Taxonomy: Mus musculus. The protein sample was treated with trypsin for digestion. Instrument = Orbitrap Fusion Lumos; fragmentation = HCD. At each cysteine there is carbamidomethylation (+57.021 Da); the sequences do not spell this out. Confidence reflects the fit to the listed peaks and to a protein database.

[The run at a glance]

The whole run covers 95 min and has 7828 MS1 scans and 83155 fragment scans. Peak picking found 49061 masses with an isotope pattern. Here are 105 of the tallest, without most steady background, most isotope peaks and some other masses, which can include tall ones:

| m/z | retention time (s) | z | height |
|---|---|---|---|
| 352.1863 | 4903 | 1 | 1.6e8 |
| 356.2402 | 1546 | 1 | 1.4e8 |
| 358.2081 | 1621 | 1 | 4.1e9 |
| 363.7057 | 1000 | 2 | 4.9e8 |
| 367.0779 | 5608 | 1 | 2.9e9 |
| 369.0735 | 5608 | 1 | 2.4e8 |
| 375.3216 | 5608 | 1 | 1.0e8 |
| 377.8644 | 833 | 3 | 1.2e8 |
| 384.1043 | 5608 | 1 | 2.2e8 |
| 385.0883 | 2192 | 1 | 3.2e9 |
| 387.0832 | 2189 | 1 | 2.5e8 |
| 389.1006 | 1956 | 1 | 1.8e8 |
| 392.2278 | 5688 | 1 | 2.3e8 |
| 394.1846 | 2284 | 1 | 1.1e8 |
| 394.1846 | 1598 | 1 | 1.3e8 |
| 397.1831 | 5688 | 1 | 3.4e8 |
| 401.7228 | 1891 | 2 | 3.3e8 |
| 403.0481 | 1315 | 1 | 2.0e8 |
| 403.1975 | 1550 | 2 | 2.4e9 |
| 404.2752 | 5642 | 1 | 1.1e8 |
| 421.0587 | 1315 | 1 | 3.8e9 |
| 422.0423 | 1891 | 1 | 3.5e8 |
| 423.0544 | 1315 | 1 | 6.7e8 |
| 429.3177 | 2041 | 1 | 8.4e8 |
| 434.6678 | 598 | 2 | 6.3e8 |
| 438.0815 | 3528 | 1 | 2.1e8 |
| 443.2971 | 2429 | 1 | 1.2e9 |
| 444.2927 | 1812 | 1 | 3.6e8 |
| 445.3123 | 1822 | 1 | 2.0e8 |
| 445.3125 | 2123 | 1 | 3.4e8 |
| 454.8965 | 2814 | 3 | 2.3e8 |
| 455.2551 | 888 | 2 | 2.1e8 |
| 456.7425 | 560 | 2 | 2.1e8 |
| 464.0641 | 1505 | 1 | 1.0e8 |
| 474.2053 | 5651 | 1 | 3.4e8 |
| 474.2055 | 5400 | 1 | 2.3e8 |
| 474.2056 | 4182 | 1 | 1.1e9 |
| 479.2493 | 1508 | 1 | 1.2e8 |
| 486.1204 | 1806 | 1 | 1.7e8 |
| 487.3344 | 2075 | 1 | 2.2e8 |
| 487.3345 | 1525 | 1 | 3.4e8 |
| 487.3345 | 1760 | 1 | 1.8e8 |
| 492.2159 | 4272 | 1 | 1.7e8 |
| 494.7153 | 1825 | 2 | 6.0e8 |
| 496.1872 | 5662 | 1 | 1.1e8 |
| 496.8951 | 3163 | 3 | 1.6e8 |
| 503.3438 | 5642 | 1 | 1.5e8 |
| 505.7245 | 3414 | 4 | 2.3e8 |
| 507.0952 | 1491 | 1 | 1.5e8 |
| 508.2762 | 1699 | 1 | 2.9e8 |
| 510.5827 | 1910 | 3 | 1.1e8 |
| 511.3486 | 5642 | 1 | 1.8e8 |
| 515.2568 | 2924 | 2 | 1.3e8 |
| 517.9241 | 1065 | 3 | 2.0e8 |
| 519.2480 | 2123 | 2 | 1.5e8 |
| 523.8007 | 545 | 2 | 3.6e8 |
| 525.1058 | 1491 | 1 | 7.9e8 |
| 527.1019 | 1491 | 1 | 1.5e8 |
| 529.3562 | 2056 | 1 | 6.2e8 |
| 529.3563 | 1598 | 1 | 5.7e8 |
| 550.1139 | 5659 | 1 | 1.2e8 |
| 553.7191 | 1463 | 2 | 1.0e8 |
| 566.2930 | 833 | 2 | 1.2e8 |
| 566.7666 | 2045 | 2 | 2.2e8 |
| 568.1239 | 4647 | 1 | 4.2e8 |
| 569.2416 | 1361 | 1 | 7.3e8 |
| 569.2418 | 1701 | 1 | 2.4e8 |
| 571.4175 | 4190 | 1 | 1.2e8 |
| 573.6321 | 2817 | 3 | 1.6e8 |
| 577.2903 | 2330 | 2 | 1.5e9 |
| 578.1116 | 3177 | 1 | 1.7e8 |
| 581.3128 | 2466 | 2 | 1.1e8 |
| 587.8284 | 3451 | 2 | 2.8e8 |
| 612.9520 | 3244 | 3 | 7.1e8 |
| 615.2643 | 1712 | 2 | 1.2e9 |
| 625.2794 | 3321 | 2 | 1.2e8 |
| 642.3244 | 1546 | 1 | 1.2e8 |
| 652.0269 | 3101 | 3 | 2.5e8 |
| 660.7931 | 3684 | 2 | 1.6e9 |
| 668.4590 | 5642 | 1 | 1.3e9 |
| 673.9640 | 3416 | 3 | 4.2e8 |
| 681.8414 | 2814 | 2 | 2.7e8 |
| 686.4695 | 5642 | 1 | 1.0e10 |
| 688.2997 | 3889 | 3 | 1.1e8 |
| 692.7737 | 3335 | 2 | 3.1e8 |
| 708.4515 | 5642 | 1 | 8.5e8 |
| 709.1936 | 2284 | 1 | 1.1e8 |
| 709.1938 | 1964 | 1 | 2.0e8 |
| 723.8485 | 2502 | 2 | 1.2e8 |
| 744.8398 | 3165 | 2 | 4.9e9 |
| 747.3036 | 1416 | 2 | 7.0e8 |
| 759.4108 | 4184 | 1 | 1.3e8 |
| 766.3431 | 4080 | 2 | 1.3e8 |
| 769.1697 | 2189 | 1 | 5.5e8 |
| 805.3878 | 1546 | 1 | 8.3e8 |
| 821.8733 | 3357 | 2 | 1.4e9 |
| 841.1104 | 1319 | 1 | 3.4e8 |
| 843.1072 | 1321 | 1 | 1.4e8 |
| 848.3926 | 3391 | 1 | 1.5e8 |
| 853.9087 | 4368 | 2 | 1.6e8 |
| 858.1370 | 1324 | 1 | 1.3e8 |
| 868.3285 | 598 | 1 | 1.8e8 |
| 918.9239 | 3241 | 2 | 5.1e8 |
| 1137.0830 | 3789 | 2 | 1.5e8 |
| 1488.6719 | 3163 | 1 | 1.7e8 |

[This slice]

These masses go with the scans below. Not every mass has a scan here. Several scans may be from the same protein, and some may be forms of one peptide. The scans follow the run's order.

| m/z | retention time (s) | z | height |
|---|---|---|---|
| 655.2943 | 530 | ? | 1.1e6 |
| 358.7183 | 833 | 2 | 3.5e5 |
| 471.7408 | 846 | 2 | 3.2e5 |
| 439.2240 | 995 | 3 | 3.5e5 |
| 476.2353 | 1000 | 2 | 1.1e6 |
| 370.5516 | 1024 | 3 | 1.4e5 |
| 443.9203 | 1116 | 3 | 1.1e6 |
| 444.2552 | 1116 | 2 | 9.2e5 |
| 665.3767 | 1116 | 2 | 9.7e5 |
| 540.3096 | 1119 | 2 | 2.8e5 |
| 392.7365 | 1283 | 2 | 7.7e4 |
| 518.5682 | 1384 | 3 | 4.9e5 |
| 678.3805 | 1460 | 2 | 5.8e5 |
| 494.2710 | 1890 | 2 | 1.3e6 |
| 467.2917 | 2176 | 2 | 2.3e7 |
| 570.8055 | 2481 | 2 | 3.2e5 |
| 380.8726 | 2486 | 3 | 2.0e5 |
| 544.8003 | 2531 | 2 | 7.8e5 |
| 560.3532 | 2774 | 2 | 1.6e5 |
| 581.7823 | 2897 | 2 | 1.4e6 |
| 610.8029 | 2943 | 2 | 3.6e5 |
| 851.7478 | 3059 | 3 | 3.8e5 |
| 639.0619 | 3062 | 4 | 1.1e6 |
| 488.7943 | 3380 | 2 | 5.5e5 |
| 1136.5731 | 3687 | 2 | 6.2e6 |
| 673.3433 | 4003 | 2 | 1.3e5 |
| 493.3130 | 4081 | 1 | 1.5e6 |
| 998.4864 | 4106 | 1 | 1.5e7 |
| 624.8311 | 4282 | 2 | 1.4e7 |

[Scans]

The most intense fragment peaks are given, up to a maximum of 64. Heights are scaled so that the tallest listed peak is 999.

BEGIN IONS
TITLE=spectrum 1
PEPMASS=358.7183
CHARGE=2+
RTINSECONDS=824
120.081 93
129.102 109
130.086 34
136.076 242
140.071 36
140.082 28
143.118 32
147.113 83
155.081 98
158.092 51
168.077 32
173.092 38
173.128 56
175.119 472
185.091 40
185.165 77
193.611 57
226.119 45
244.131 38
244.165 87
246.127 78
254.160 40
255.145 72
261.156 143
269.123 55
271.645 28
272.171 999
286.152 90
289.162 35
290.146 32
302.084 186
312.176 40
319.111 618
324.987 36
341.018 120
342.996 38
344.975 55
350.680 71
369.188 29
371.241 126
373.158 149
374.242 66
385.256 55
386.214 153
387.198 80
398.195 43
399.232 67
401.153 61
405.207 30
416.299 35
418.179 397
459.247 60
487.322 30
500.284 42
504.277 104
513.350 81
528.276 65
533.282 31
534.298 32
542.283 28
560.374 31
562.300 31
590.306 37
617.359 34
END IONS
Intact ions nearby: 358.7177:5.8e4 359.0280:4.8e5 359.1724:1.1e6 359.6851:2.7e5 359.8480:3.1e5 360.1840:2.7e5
Peak identities: 147.11 (y1), 504.28 (y5), 617.36 (y6), 129.10 (y1-H2O), 130.09 (y1-NH3), 244.13 (y5-NH3^2), 185.17 (a2)
Peptide candidates:
1. VITAGQK, probability 40%
2. AASLLNK, probability 10%
The fragments do not clearly separate these candidates.

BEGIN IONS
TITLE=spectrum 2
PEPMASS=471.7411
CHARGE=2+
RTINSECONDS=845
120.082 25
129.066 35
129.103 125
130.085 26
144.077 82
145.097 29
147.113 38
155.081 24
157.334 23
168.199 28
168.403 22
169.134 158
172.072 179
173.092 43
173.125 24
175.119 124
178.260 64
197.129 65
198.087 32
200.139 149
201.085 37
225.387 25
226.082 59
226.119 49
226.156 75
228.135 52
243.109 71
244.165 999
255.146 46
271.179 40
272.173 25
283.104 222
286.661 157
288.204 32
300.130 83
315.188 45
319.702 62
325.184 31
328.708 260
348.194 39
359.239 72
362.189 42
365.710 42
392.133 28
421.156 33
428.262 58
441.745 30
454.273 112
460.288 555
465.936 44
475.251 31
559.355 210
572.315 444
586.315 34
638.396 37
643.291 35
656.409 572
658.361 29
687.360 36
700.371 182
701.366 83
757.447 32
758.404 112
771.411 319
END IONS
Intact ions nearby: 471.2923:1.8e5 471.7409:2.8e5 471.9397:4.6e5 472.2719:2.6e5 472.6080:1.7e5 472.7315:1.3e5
Peak identities: 175.12 (y1), 572.32 (y5), 286.66 (y5^2), 700.37 (y7), 771.41 (y8), 172.07 (b1), 243.11 (b2), 300.13 (b3), 226.08 (b2-NH3), 283.10 (b3-NH3), 144.08 (a1), 226.12 (int GAP)
Peptide candidates:
1. [Carbamyl]-QAGAPQATR, probability 85%

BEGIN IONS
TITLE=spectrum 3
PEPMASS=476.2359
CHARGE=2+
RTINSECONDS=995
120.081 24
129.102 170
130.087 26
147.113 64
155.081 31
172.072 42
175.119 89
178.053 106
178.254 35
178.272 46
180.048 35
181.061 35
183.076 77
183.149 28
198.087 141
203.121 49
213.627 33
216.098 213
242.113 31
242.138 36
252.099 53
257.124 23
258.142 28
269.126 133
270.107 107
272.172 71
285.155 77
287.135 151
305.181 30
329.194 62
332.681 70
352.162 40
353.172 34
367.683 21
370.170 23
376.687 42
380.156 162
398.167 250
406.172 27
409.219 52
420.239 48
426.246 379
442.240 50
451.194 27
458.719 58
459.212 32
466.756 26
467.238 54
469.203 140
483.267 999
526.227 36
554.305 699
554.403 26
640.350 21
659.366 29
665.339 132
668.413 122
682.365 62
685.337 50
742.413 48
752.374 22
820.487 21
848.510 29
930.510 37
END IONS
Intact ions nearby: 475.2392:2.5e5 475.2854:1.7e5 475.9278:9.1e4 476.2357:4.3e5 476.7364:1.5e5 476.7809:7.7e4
Peak identities: 175.12 (y1), 272.17 (y2), 329.19 (y3), 426.25 (y4), 483.27 (y5), 242.14 (y5^2), 554.31 (y6), 682.37 (y7), 183.08 (b2), 270.11 (b3), 398.17 (b4), 469.20 (b5), 526.23 (b6), 409.22 (y4-NH3), 665.34 (y7-NH3), 752.37 (y8-NH3), 376.69 (y8-NH3^2), 252.10 (b3-H2O), 380.16 (b4-H2O), 451.19 (b5-H2O), 155.08 (a2), 242.11 (a3), 370.17 (a4), 198.09 (int SQ-H2O), 216.10 (int SQ), 257.12 (int QAG), 269.13 (int ASQ-H2O), 287.14 (int ASQ)
Peptide candidates:
1. [Gln->pyro-Glu]-QASQAGPGPR, probability 99%

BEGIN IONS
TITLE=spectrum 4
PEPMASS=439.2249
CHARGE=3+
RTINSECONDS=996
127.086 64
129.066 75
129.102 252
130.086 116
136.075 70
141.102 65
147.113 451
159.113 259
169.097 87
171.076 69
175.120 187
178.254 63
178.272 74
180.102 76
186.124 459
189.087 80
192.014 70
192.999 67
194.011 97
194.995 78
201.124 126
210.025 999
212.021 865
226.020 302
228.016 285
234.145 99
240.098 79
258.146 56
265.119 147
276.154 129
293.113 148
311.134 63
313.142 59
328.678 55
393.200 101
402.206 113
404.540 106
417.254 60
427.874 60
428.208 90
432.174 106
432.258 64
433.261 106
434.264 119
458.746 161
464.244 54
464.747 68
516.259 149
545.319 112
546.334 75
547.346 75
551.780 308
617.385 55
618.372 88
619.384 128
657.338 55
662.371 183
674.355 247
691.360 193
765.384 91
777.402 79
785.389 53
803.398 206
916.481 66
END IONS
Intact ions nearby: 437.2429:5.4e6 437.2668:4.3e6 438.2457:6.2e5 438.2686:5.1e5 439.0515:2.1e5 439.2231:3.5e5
Peak identities: 175.12 (y1), 417.25 (y3), 545.32 (y4), 674.36 (y5), 803.40 (y6), 402.21 (y6^2), 916.48 (y7), 458.75 (y7^2), 516.26 (y8^2), 551.78 (y9^2), 657.34 (y5-NH3), 328.68 (y5-H2O^2), 785.39 (y6-H2O), 393.20 (y6-H2O^2), 186.12 (a2)
Peptide candidates:
1. NVADLEEQNKR, probability 99%

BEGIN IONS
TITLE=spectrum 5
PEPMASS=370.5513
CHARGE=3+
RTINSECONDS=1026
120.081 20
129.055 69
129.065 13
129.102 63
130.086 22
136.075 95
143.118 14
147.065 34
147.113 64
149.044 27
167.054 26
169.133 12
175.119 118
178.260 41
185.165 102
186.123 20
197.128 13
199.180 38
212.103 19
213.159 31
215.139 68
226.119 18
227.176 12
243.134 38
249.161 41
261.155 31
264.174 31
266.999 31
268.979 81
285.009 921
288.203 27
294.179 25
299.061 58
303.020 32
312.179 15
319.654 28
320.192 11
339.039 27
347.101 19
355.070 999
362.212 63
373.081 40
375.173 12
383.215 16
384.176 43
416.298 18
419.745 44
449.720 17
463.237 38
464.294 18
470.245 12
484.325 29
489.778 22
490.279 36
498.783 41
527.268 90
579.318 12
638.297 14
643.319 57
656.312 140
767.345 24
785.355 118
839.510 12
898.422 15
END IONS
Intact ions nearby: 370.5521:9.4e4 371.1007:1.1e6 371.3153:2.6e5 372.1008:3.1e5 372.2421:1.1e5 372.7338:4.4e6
Peak identities: 175.12 (y1), 186.12 (y3^2), 264.17 (y4^2), 419.75 (y7^2), 498.78 (y9^2), 362.21 (y6-H2O^2), 489.78 (y9-H2O^2), 143.12 (a2)
Peptide candidates:
1. LGTPVDRPVR, probability 55%

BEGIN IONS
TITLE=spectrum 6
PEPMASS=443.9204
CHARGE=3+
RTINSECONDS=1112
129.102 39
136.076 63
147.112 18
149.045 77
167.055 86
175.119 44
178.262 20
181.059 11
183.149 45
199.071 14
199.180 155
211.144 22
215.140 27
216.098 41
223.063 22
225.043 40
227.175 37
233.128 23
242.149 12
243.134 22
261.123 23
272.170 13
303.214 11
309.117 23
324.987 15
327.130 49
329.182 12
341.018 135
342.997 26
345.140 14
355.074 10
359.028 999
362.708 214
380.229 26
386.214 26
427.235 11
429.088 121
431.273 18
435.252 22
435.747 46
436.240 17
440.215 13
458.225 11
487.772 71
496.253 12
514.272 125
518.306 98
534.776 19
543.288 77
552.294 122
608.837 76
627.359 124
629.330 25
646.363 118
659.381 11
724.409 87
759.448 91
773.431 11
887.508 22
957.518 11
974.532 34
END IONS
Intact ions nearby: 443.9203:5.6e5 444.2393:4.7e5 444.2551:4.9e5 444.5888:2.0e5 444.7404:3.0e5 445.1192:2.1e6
Peak identities: 175.12 (y1), 303.21 (y2), 431.27 (y3), 518.31 (y4), 646.36 (y5), 759.45 (y6), 380.23 (y6^2), 887.51 (y7), 974.53 (y8), 487.77 (y8^2), 552.29 (y9^2), 608.84 (y10^2), 227.18 (b2), 629.33 (y5-NH3), 435.25 (y7-H2O^2), 435.75 (y7-NH3^2), 957.52 (y8-NH3), 543.29 (y9-H2O^2), 199.18 (a2), 327.13 (int ESQ-H2O), 329.18 (int SQL), 345.14 (int ESQ), 458.23 (int LESQ)
Peptide candidates:
1. LLESQLQSQKR, probability 99%
Probably co-isolated: YPIQNPR (2+, m/z 444.24): 261.12 (b2), 272.17 (y2), 386.21 (y3), 514.27 (y4), 627.36 (y5), 724.41 (y6)

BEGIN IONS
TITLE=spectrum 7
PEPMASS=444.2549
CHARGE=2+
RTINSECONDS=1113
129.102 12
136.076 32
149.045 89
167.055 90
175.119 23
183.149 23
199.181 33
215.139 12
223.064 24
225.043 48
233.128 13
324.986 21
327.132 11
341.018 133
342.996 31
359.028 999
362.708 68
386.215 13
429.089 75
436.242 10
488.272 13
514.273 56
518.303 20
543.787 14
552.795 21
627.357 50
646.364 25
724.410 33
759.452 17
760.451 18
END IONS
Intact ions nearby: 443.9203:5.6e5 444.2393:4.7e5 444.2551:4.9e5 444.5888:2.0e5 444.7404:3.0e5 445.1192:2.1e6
Against scan 6, the neutral mass is about 442.24 Da lighter. The peaks in common include that scan's y1, y4, y5 and y6.
Peak identities: 175.12 (y1), 518.30 (y4), 646.36 (y5), 759.45 (y6)
Peptide candidates:
1. QLQSQKR, probability 85%

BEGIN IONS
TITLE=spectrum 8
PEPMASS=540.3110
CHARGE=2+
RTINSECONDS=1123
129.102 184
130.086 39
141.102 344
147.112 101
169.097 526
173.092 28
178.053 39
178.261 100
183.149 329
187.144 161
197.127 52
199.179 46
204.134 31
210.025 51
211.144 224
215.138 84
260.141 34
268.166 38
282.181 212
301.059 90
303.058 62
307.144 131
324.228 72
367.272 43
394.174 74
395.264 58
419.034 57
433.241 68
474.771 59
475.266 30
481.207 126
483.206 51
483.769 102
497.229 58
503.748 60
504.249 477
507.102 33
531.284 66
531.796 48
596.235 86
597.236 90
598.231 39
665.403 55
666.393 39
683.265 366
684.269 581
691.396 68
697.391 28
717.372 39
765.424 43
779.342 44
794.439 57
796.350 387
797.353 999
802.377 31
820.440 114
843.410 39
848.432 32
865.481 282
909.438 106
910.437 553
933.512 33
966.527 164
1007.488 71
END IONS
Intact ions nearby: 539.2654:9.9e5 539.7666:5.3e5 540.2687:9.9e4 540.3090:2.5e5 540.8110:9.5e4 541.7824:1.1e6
Peak identities: 147.11 (y1), 665.40 (y5), 794.44 (y6), 865.48 (y7), 433.24 (y7^2), 966.53 (y8), 483.77 (y8^2), 215.14 (b2), 933.51 (b8), 129.10 (y1-H2O), 130.09 (y1-NH3), 197.13 (b2-H2O), 268.17 (b3-H2O), 187.14 (a2), 531.80 (prec-NH3^2)
Peptide candidates:
1. ITAELNKYK, probability 90%
Probably co-isolated: APILSDSSCK (2+, m/z 539.27): 169.10 (b2), 282.18 (b3), 307.14 (y2), 394.17 (y3), 395.26 (b4), 481.21 (y4), 596.24 (y5), 683.27 (y6), 796.35 (y7), 909.44 (y8)

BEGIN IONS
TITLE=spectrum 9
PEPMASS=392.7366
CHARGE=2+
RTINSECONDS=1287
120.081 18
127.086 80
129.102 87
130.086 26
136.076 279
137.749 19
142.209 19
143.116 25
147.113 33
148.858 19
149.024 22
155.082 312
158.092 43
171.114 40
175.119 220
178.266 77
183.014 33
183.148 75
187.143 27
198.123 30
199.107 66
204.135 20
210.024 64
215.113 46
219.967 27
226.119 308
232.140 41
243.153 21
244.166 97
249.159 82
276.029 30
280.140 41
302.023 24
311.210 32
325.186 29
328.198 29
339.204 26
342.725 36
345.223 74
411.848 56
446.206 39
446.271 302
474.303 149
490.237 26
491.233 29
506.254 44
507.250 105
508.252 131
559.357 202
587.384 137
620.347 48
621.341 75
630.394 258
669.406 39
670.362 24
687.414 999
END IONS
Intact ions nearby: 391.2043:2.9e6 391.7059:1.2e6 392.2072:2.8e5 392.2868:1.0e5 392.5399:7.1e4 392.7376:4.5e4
Peak identities: 175.12 (y1), 232.14 (y2), 345.22 (y3), 446.27 (y4), 559.36 (y5), 630.39 (y6), 687.41 (y7), 155.08 (b2), 226.12 (b3), 339.20 (b4), 158.09 (y1-NH3), 215.11 (y2-NH3), 328.20 (y3-NH3), 669.41 (y7-H2O), 127.09 (a2), 198.12 (a3), 311.21 (a4), 143.12 (int LG-CO), 171.11 (int LG)
Peptide candidates:
1. PGALTLGR, probability 99%

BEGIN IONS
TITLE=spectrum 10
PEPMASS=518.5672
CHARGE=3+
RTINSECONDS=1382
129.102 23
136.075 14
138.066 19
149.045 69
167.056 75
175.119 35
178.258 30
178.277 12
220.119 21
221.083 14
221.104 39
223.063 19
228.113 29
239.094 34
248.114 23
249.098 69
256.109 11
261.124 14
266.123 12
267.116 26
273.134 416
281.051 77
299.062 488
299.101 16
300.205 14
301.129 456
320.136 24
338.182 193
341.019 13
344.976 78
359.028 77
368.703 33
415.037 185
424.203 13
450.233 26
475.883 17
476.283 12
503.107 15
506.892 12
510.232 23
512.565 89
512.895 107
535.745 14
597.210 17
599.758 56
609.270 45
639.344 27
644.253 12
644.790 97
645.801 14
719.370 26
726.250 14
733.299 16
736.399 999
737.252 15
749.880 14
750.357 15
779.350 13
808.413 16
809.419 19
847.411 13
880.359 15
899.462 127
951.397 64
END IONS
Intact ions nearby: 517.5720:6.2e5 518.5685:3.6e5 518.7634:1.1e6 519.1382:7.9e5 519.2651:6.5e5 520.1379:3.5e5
Peak identities: 175.12 (y1), 338.18 (y2), 510.23 (y4), 535.75 (y9^2), 609.27 (y10^2), 644.79 (y11^2), 475.88 (y12^3), 266.12 (b2), 248.11 (b2-H2O), 249.10 (b2-NH3), 320.14 (b3-NH3), 599.76 (b11-H2O^2), 512.57 (prec-H2O^3), 512.90 (prec-NH3^3), 136.08 (Imm-Y)
Peptide candidates:
1. QHAFSMARN[Deamidated]GDYR, probability 90%

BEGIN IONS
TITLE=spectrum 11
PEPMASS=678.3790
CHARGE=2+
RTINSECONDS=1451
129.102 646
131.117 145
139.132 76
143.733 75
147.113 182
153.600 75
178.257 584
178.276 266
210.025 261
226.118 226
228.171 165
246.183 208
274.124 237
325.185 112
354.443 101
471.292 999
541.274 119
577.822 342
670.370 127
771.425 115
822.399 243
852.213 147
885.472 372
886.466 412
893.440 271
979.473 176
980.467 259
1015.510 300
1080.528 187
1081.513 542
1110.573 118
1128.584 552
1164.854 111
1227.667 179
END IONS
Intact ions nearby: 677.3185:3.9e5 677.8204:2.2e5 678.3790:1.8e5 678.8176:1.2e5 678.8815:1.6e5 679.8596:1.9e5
Peak identities: 147.11 (y1), 246.18 (y2), 471.29 (y4), 771.43 (y7), 886.47 (y8), 1015.51 (y9), 1128.58 (y10), 1227.67 (y11), 228.17 (b2), 885.47 (b8), 1110.57 (b10), 129.10 (y1-H2O), 226.12 (int PQ), 325.19 (int VPQ)
Peptide candidates:
1. KVLEDNSVPQVK, probability 99%

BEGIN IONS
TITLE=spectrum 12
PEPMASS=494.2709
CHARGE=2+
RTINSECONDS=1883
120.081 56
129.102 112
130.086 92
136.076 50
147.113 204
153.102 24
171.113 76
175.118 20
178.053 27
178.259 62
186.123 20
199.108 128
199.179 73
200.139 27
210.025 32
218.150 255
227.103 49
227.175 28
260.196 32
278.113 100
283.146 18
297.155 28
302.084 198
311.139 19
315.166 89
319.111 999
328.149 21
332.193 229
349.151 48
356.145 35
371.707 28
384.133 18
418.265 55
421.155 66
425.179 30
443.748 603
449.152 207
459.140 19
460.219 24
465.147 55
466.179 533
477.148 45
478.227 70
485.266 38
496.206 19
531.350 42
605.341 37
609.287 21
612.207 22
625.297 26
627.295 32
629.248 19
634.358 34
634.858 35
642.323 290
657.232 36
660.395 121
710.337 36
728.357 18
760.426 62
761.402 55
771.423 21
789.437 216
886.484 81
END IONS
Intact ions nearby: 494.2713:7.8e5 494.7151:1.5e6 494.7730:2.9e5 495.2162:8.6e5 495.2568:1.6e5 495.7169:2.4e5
Peak identities: 147.11 (y1), 260.20 (y2), 418.27 (y4), 531.35 (y5), 660.40 (y6), 789.44 (y7), 886.48 (y8), 443.75 (y8^2), 199.11 (b2), 328.15 (b3), 129.10 (y1-H2O), 130.09 (y1-NH3), 771.42 (y7-H2O), 710.34 (b7-H2O), 171.11 (a2), 485.27 (prec-H2O^2), 356.15 (int PEE), 627.30 (int PEELSA)
Peptide candidates:
1. TPEELSAIK, probability 99%

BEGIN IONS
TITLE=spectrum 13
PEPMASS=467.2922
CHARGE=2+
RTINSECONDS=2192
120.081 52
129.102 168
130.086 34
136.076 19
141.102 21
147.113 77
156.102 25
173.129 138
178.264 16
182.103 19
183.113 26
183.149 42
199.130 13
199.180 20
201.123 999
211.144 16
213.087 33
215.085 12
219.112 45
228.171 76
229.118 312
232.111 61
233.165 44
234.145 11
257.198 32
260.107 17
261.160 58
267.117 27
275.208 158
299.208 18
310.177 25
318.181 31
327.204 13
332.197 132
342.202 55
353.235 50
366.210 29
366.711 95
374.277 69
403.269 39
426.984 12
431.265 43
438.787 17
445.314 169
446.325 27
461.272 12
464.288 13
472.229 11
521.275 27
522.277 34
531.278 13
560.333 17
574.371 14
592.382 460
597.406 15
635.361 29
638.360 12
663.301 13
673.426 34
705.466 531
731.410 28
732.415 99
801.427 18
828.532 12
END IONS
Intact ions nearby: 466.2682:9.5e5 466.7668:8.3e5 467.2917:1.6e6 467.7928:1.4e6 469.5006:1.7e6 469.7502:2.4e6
Peak identities: 147.11 (y1), 275.21 (y2), 374.28 (y3), 445.31 (y4), 592.38 (y5), 705.47 (y6), 353.24 (y6^2), 229.12 (b2), 342.20 (b3), 129.10 (y1-H2O), 130.09 (y1-NH3), 257.20 (y2-H2O), 201.12 (a2), 219.11 (int FA), 228.17 (int VK), 233.17 (int IF-CO), 261.16 (int IF), 299.21 (int AVK), 318.18 (int FAV), 332.20 (int IFA), 431.27 (int IFAV), 120.08 (Imm-F)
Peptide candidates:
1. DIIFAVKK, probability 99%

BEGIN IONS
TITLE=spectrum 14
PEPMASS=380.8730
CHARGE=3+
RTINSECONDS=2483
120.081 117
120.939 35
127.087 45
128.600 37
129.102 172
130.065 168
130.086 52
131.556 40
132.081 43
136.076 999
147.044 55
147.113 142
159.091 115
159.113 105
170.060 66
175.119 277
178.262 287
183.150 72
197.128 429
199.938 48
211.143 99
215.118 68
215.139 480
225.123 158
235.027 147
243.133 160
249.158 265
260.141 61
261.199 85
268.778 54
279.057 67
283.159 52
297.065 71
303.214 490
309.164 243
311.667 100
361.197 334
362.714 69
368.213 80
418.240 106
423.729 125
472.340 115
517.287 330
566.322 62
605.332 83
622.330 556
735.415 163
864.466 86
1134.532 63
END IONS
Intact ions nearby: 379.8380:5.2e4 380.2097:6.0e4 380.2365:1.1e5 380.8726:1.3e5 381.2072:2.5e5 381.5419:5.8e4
Peak identities: 175.12 (y1), 303.21 (y2), 418.24 (y3), 283.16 (y4^2), 622.33 (y5), 311.67 (y5^2), 735.42 (y6), 368.21 (y6^2), 864.47 (y7), 423.73 (y7-H2O^2), 249.16 (a2), 215.14 (int IE-CO), 225.12 (int IE-H2O), 243.13 (int IE), 120.08 (Imm-F), 136.08 (Imm-Y)
Peptide candidates:
1. YIEIGFDKR, probability 99%

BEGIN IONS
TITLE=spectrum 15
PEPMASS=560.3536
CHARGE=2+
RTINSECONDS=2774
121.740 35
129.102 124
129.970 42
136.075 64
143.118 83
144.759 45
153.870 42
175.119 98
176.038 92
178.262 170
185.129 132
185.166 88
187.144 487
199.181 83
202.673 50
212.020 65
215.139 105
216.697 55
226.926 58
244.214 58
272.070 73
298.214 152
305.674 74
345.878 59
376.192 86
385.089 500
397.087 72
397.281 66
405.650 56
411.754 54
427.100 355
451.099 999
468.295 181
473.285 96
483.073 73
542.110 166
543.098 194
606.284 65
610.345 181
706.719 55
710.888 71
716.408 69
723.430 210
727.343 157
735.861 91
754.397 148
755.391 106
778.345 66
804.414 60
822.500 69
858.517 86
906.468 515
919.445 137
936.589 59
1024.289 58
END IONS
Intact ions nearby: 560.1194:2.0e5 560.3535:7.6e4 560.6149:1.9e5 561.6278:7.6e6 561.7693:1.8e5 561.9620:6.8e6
Peak identities: 175.12 (y1), 473.29 (y4), 610.35 (y5), 305.67 (y5^2), 723.43 (y6), 822.50 (y7), 411.75 (y7^2), 468.30 (y8^2), 185.13 (b2), 298.21 (b3), 397.28 (b4)
Peptide candidates:
1. LALVLHQLGR, probability 99%

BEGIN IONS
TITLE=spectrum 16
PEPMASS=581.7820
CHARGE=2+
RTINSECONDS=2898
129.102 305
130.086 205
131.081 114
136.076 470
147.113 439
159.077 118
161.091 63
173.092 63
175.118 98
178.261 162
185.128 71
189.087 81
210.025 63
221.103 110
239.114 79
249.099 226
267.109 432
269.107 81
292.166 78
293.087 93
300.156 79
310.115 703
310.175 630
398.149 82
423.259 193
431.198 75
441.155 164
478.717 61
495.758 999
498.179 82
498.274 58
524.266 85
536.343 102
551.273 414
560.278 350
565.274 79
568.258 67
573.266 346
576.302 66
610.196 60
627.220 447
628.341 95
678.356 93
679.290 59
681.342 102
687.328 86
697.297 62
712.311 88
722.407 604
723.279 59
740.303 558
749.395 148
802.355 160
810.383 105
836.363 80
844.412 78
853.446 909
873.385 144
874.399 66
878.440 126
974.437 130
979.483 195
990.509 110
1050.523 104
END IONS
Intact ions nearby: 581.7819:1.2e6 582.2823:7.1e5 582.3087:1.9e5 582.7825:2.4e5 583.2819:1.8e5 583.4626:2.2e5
Peak identities: 147.11 (y1), 310.18 (y2), 423.26 (y3), 536.34 (y4), 722.41 (y6), 853.45 (y7), 990.51 (y8), 495.76 (y8^2), 310.12 (b2), 441.16 (b3), 498.18 (b4), 627.22 (b5), 740.30 (b6), 129.10 (y1-H2O), 130.09 (y1-NH3), 292.17 (y2-H2O), 712.31 (a6), 573.27 (prec-NH3^2), 269.11 (int HM), 300.16 (int GEI), 431.20 (int MGEI), 136.08 (Imm-Y)
Peptide candidates:
1. [Carbamyl]-EHMGEILYK, probability 90%

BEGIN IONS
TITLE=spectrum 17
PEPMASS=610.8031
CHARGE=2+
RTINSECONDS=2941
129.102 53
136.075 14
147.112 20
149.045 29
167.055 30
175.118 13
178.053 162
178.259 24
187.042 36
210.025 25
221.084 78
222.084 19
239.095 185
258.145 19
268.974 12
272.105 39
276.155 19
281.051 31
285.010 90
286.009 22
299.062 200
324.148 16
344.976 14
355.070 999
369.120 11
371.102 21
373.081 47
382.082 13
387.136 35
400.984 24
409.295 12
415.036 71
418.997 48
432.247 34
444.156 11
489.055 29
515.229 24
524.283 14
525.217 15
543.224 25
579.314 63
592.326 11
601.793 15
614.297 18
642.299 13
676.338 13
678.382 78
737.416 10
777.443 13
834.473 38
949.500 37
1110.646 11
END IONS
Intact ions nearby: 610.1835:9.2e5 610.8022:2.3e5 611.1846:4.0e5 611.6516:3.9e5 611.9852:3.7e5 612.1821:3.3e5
Peak identities: none
Peptide candidates: none found

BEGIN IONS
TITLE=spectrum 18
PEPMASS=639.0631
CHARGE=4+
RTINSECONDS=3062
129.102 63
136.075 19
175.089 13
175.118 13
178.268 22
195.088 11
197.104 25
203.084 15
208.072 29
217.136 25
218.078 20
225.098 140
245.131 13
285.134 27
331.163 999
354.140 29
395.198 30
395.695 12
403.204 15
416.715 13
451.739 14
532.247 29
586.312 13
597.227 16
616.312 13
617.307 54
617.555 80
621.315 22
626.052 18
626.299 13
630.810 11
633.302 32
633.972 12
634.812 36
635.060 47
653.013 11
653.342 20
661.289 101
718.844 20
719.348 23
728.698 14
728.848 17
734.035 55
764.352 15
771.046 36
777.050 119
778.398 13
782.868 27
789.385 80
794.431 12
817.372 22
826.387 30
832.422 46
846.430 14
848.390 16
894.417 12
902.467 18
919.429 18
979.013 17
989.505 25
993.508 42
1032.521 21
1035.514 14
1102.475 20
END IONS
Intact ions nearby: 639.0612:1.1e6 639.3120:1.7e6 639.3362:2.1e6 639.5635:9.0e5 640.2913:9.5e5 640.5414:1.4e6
Peak identities: 175.12 (y1), 403.20 (y3), 532.25 (y4), 661.29 (y5), 789.39 (y6), 395.20 (y6^2), 902.47 (y7), 451.74 (y7^2), 989.51 (y8), 586.31 (y15^3), 979.01 (y17^2), 653.01 (y17^3), 734.04 (y19^3), 777.05 (y20^3), 617.31 (y21^4), 225.10 (b2), 354.14 (b3), 597.23 (b5), 718.84 (b13^2), 782.87 (b14^2), 826.39 (b15^2), 778.40 (y13-NH3^2), 197.10 (a2), 634.81 (prec-NH3^4), 617.56 (y21^4 13C), 635.06 (prec-NH3^4 13C), 653.34 (y17^3 13C), 719.35 (b13^2 13C)
Peptide candidates:
1. SHENEAEALRGEIQSLKEENNR, probability 99%

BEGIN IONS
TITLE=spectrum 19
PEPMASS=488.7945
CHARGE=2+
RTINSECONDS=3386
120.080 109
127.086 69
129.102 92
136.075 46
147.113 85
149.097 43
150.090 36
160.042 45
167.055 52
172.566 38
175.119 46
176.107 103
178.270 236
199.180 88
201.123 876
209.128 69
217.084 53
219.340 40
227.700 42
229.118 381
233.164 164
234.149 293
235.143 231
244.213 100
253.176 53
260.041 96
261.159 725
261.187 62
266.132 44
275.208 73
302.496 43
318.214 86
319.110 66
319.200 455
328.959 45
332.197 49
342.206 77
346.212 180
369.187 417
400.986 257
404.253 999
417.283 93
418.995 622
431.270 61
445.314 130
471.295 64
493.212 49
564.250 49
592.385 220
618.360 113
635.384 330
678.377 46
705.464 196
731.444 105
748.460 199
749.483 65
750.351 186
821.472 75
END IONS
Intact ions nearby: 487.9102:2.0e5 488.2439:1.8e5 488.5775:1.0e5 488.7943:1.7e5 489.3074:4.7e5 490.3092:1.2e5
Relative to scan 13, the neutral mass is about 43.00 Da heavier. The peaks in common include that scan's b2, b3 and y1. Moved by the same mass: that scan's y2 to 318.21, y3 to 417.28, y5 to 635.38.
Peak identities: 147.11 (y1), 318.21 (y2), 417.28 (y3), 635.38 (y5), 229.12 (b2), 342.21 (b3), 129.10 (y1-H2O), 471.30 (y4-NH3), 618.36 (y5-NH3), 731.44 (y6-NH3), 201.12 (a2), 332.20 (int IFA), 120.08 (Imm-F)
Peptide candidates:
1. DIIFAVK[Carbamyl]K, probability 90%

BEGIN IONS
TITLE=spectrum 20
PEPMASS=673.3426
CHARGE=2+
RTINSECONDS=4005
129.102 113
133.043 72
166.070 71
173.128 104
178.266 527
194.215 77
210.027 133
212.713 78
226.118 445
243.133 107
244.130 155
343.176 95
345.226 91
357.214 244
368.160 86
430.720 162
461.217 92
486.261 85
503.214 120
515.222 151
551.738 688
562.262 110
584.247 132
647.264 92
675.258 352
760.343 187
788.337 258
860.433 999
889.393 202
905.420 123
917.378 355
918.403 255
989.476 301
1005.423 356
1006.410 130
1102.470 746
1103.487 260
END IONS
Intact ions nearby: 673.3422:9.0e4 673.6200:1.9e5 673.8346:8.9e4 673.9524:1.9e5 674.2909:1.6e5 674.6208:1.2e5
Peak identities: 345.23 (y3), 860.43 (y8), 430.72 (y8^2), 989.48 (y9), 244.13 (b2), 357.21 (b3), 486.26 (b4), 226.12 (b2-H2O)
Peptide candidates:
1. [Carbamyl]-TVIEPMASEGLR, probability 40%

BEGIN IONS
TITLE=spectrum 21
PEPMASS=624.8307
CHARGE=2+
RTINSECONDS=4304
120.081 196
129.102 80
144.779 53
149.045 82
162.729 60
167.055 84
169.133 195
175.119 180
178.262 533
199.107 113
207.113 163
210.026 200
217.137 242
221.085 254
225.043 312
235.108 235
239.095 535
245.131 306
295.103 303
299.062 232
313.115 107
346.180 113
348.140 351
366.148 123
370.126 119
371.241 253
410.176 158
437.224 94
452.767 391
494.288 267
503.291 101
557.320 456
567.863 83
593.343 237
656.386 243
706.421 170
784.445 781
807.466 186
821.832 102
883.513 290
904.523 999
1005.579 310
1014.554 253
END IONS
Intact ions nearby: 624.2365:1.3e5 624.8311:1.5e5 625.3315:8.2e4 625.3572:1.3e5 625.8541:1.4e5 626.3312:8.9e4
Peak identities: 175.12 (y1), 371.24 (y3), 557.32 (y4), 656.39 (y5), 784.45 (y6), 883.51 (y7), 1014.55 (y8), 235.11 (b2), 366.15 (b3), 348.14 (b3-H2O), 207.11 (a2), 120.08 (Imm-F)
Peptide candidates:
1. FSMVQVWPVR, probability 99%
Probably co-isolated: LMTPTLSFLAR (2+, m/z 625.35): 245.13 (b2), 346.18 (b3), 593.34 (y5), 706.42 (y6), 904.52 (y8), 1005.58 (y9)

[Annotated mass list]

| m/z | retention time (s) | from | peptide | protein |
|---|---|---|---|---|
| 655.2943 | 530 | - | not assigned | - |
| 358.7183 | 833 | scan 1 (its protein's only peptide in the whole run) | VITAGQK (only a guess) | Trav6-6, if the peptide is right (rests on one peptide) |
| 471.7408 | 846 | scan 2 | [Carbamyl]-QAGAPQATR | Syn1 |
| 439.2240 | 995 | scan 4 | NVADLEEQNKR | Mtcl3 |
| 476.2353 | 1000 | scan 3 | [Gln->pyro-Glu]-QASQAGPGPR | Syn1 |
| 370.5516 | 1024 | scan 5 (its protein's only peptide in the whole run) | LGTPVDRPVR (uncertain) | Pcyt1b, if the peptide is right (rests on one peptide) |
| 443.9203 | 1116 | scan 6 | LLESQLQSQKR | Myo5a |
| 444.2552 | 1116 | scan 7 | QLQSQKR | Myo5a |
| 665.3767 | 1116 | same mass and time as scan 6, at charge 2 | LLESQLQSQKR | Myo5a |
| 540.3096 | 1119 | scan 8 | ITAELNKYK | Mtcl3 |
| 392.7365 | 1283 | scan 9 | PGALTLGR | Syn1 |
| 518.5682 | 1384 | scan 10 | QHAFSMARN[Deamidated]GDYR | Syn1 |
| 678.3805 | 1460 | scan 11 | KVLEDNSVPQVK | Pdhb |
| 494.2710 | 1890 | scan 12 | TPEELSAIK | Anxa5 |
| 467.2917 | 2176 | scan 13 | DIIFAVKK | Pdhb |
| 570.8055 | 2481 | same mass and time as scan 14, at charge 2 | YIEIGFDKR | Myo5a |
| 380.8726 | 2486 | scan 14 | YIEIGFDKR | Myo5a |
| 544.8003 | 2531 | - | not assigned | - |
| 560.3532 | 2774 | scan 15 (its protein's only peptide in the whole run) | LALVLHQLGR | Ttc7b (rests on one peptide) |
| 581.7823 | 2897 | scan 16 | [Carbamyl]-EHMGEILYK | Atp6v1a |
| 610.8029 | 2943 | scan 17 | not assigned | - |
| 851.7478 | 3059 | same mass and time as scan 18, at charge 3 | SHENEAEALRGEIQSLKEENNR | Myo5a |
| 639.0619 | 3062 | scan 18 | SHENEAEALRGEIQSLKEENNR | Myo5a |
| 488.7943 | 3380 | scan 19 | DIIFAVK[Carbamyl]K | Pdhb |
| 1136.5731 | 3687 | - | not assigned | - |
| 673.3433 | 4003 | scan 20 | [Carbamyl]-TVIEPMASEGLR (only a guess) | Atp2b1, if the peptide is right |
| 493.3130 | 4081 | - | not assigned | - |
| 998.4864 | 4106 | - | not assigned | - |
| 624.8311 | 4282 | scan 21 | FSMVQVWPVR | Atp6v1a |

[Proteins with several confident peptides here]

- Scans 2, 3, 9 and 10: 4 peptides of Synapsin-1 (Syn1, O88935). These scans cover residues 187-199, 439-446, 557-565 and 603-612 of its 706 residues.
- Scans 4 and 8: 2 peptides of Microtubule cross-linking factor 3 (Mtcl3, Q6NZL0). These scans cover residues 660-679 of its 945 residues.
- Scans 6, 7, 14 and 18: 4 peptides of Unconventional myosin-Va (Myo5a, Q99104). These scans cover residues 223-231 and 1321-1353 of its 1853 residues.
- Scans 11, 13 and 19: 2 peptides of Pyruvate dehydrogenase E1 component subunit beta, mitochondrial (Pdhb, Q9D051). These scans cover residues 336-355 of its 359 residues.
- Scans 16 and 21: 2 peptides of V-type proton ATPase catalytic subunit A (Atp6v1a, P50516). These scans cover residues 203-212 and 572-580 of its 617 residues.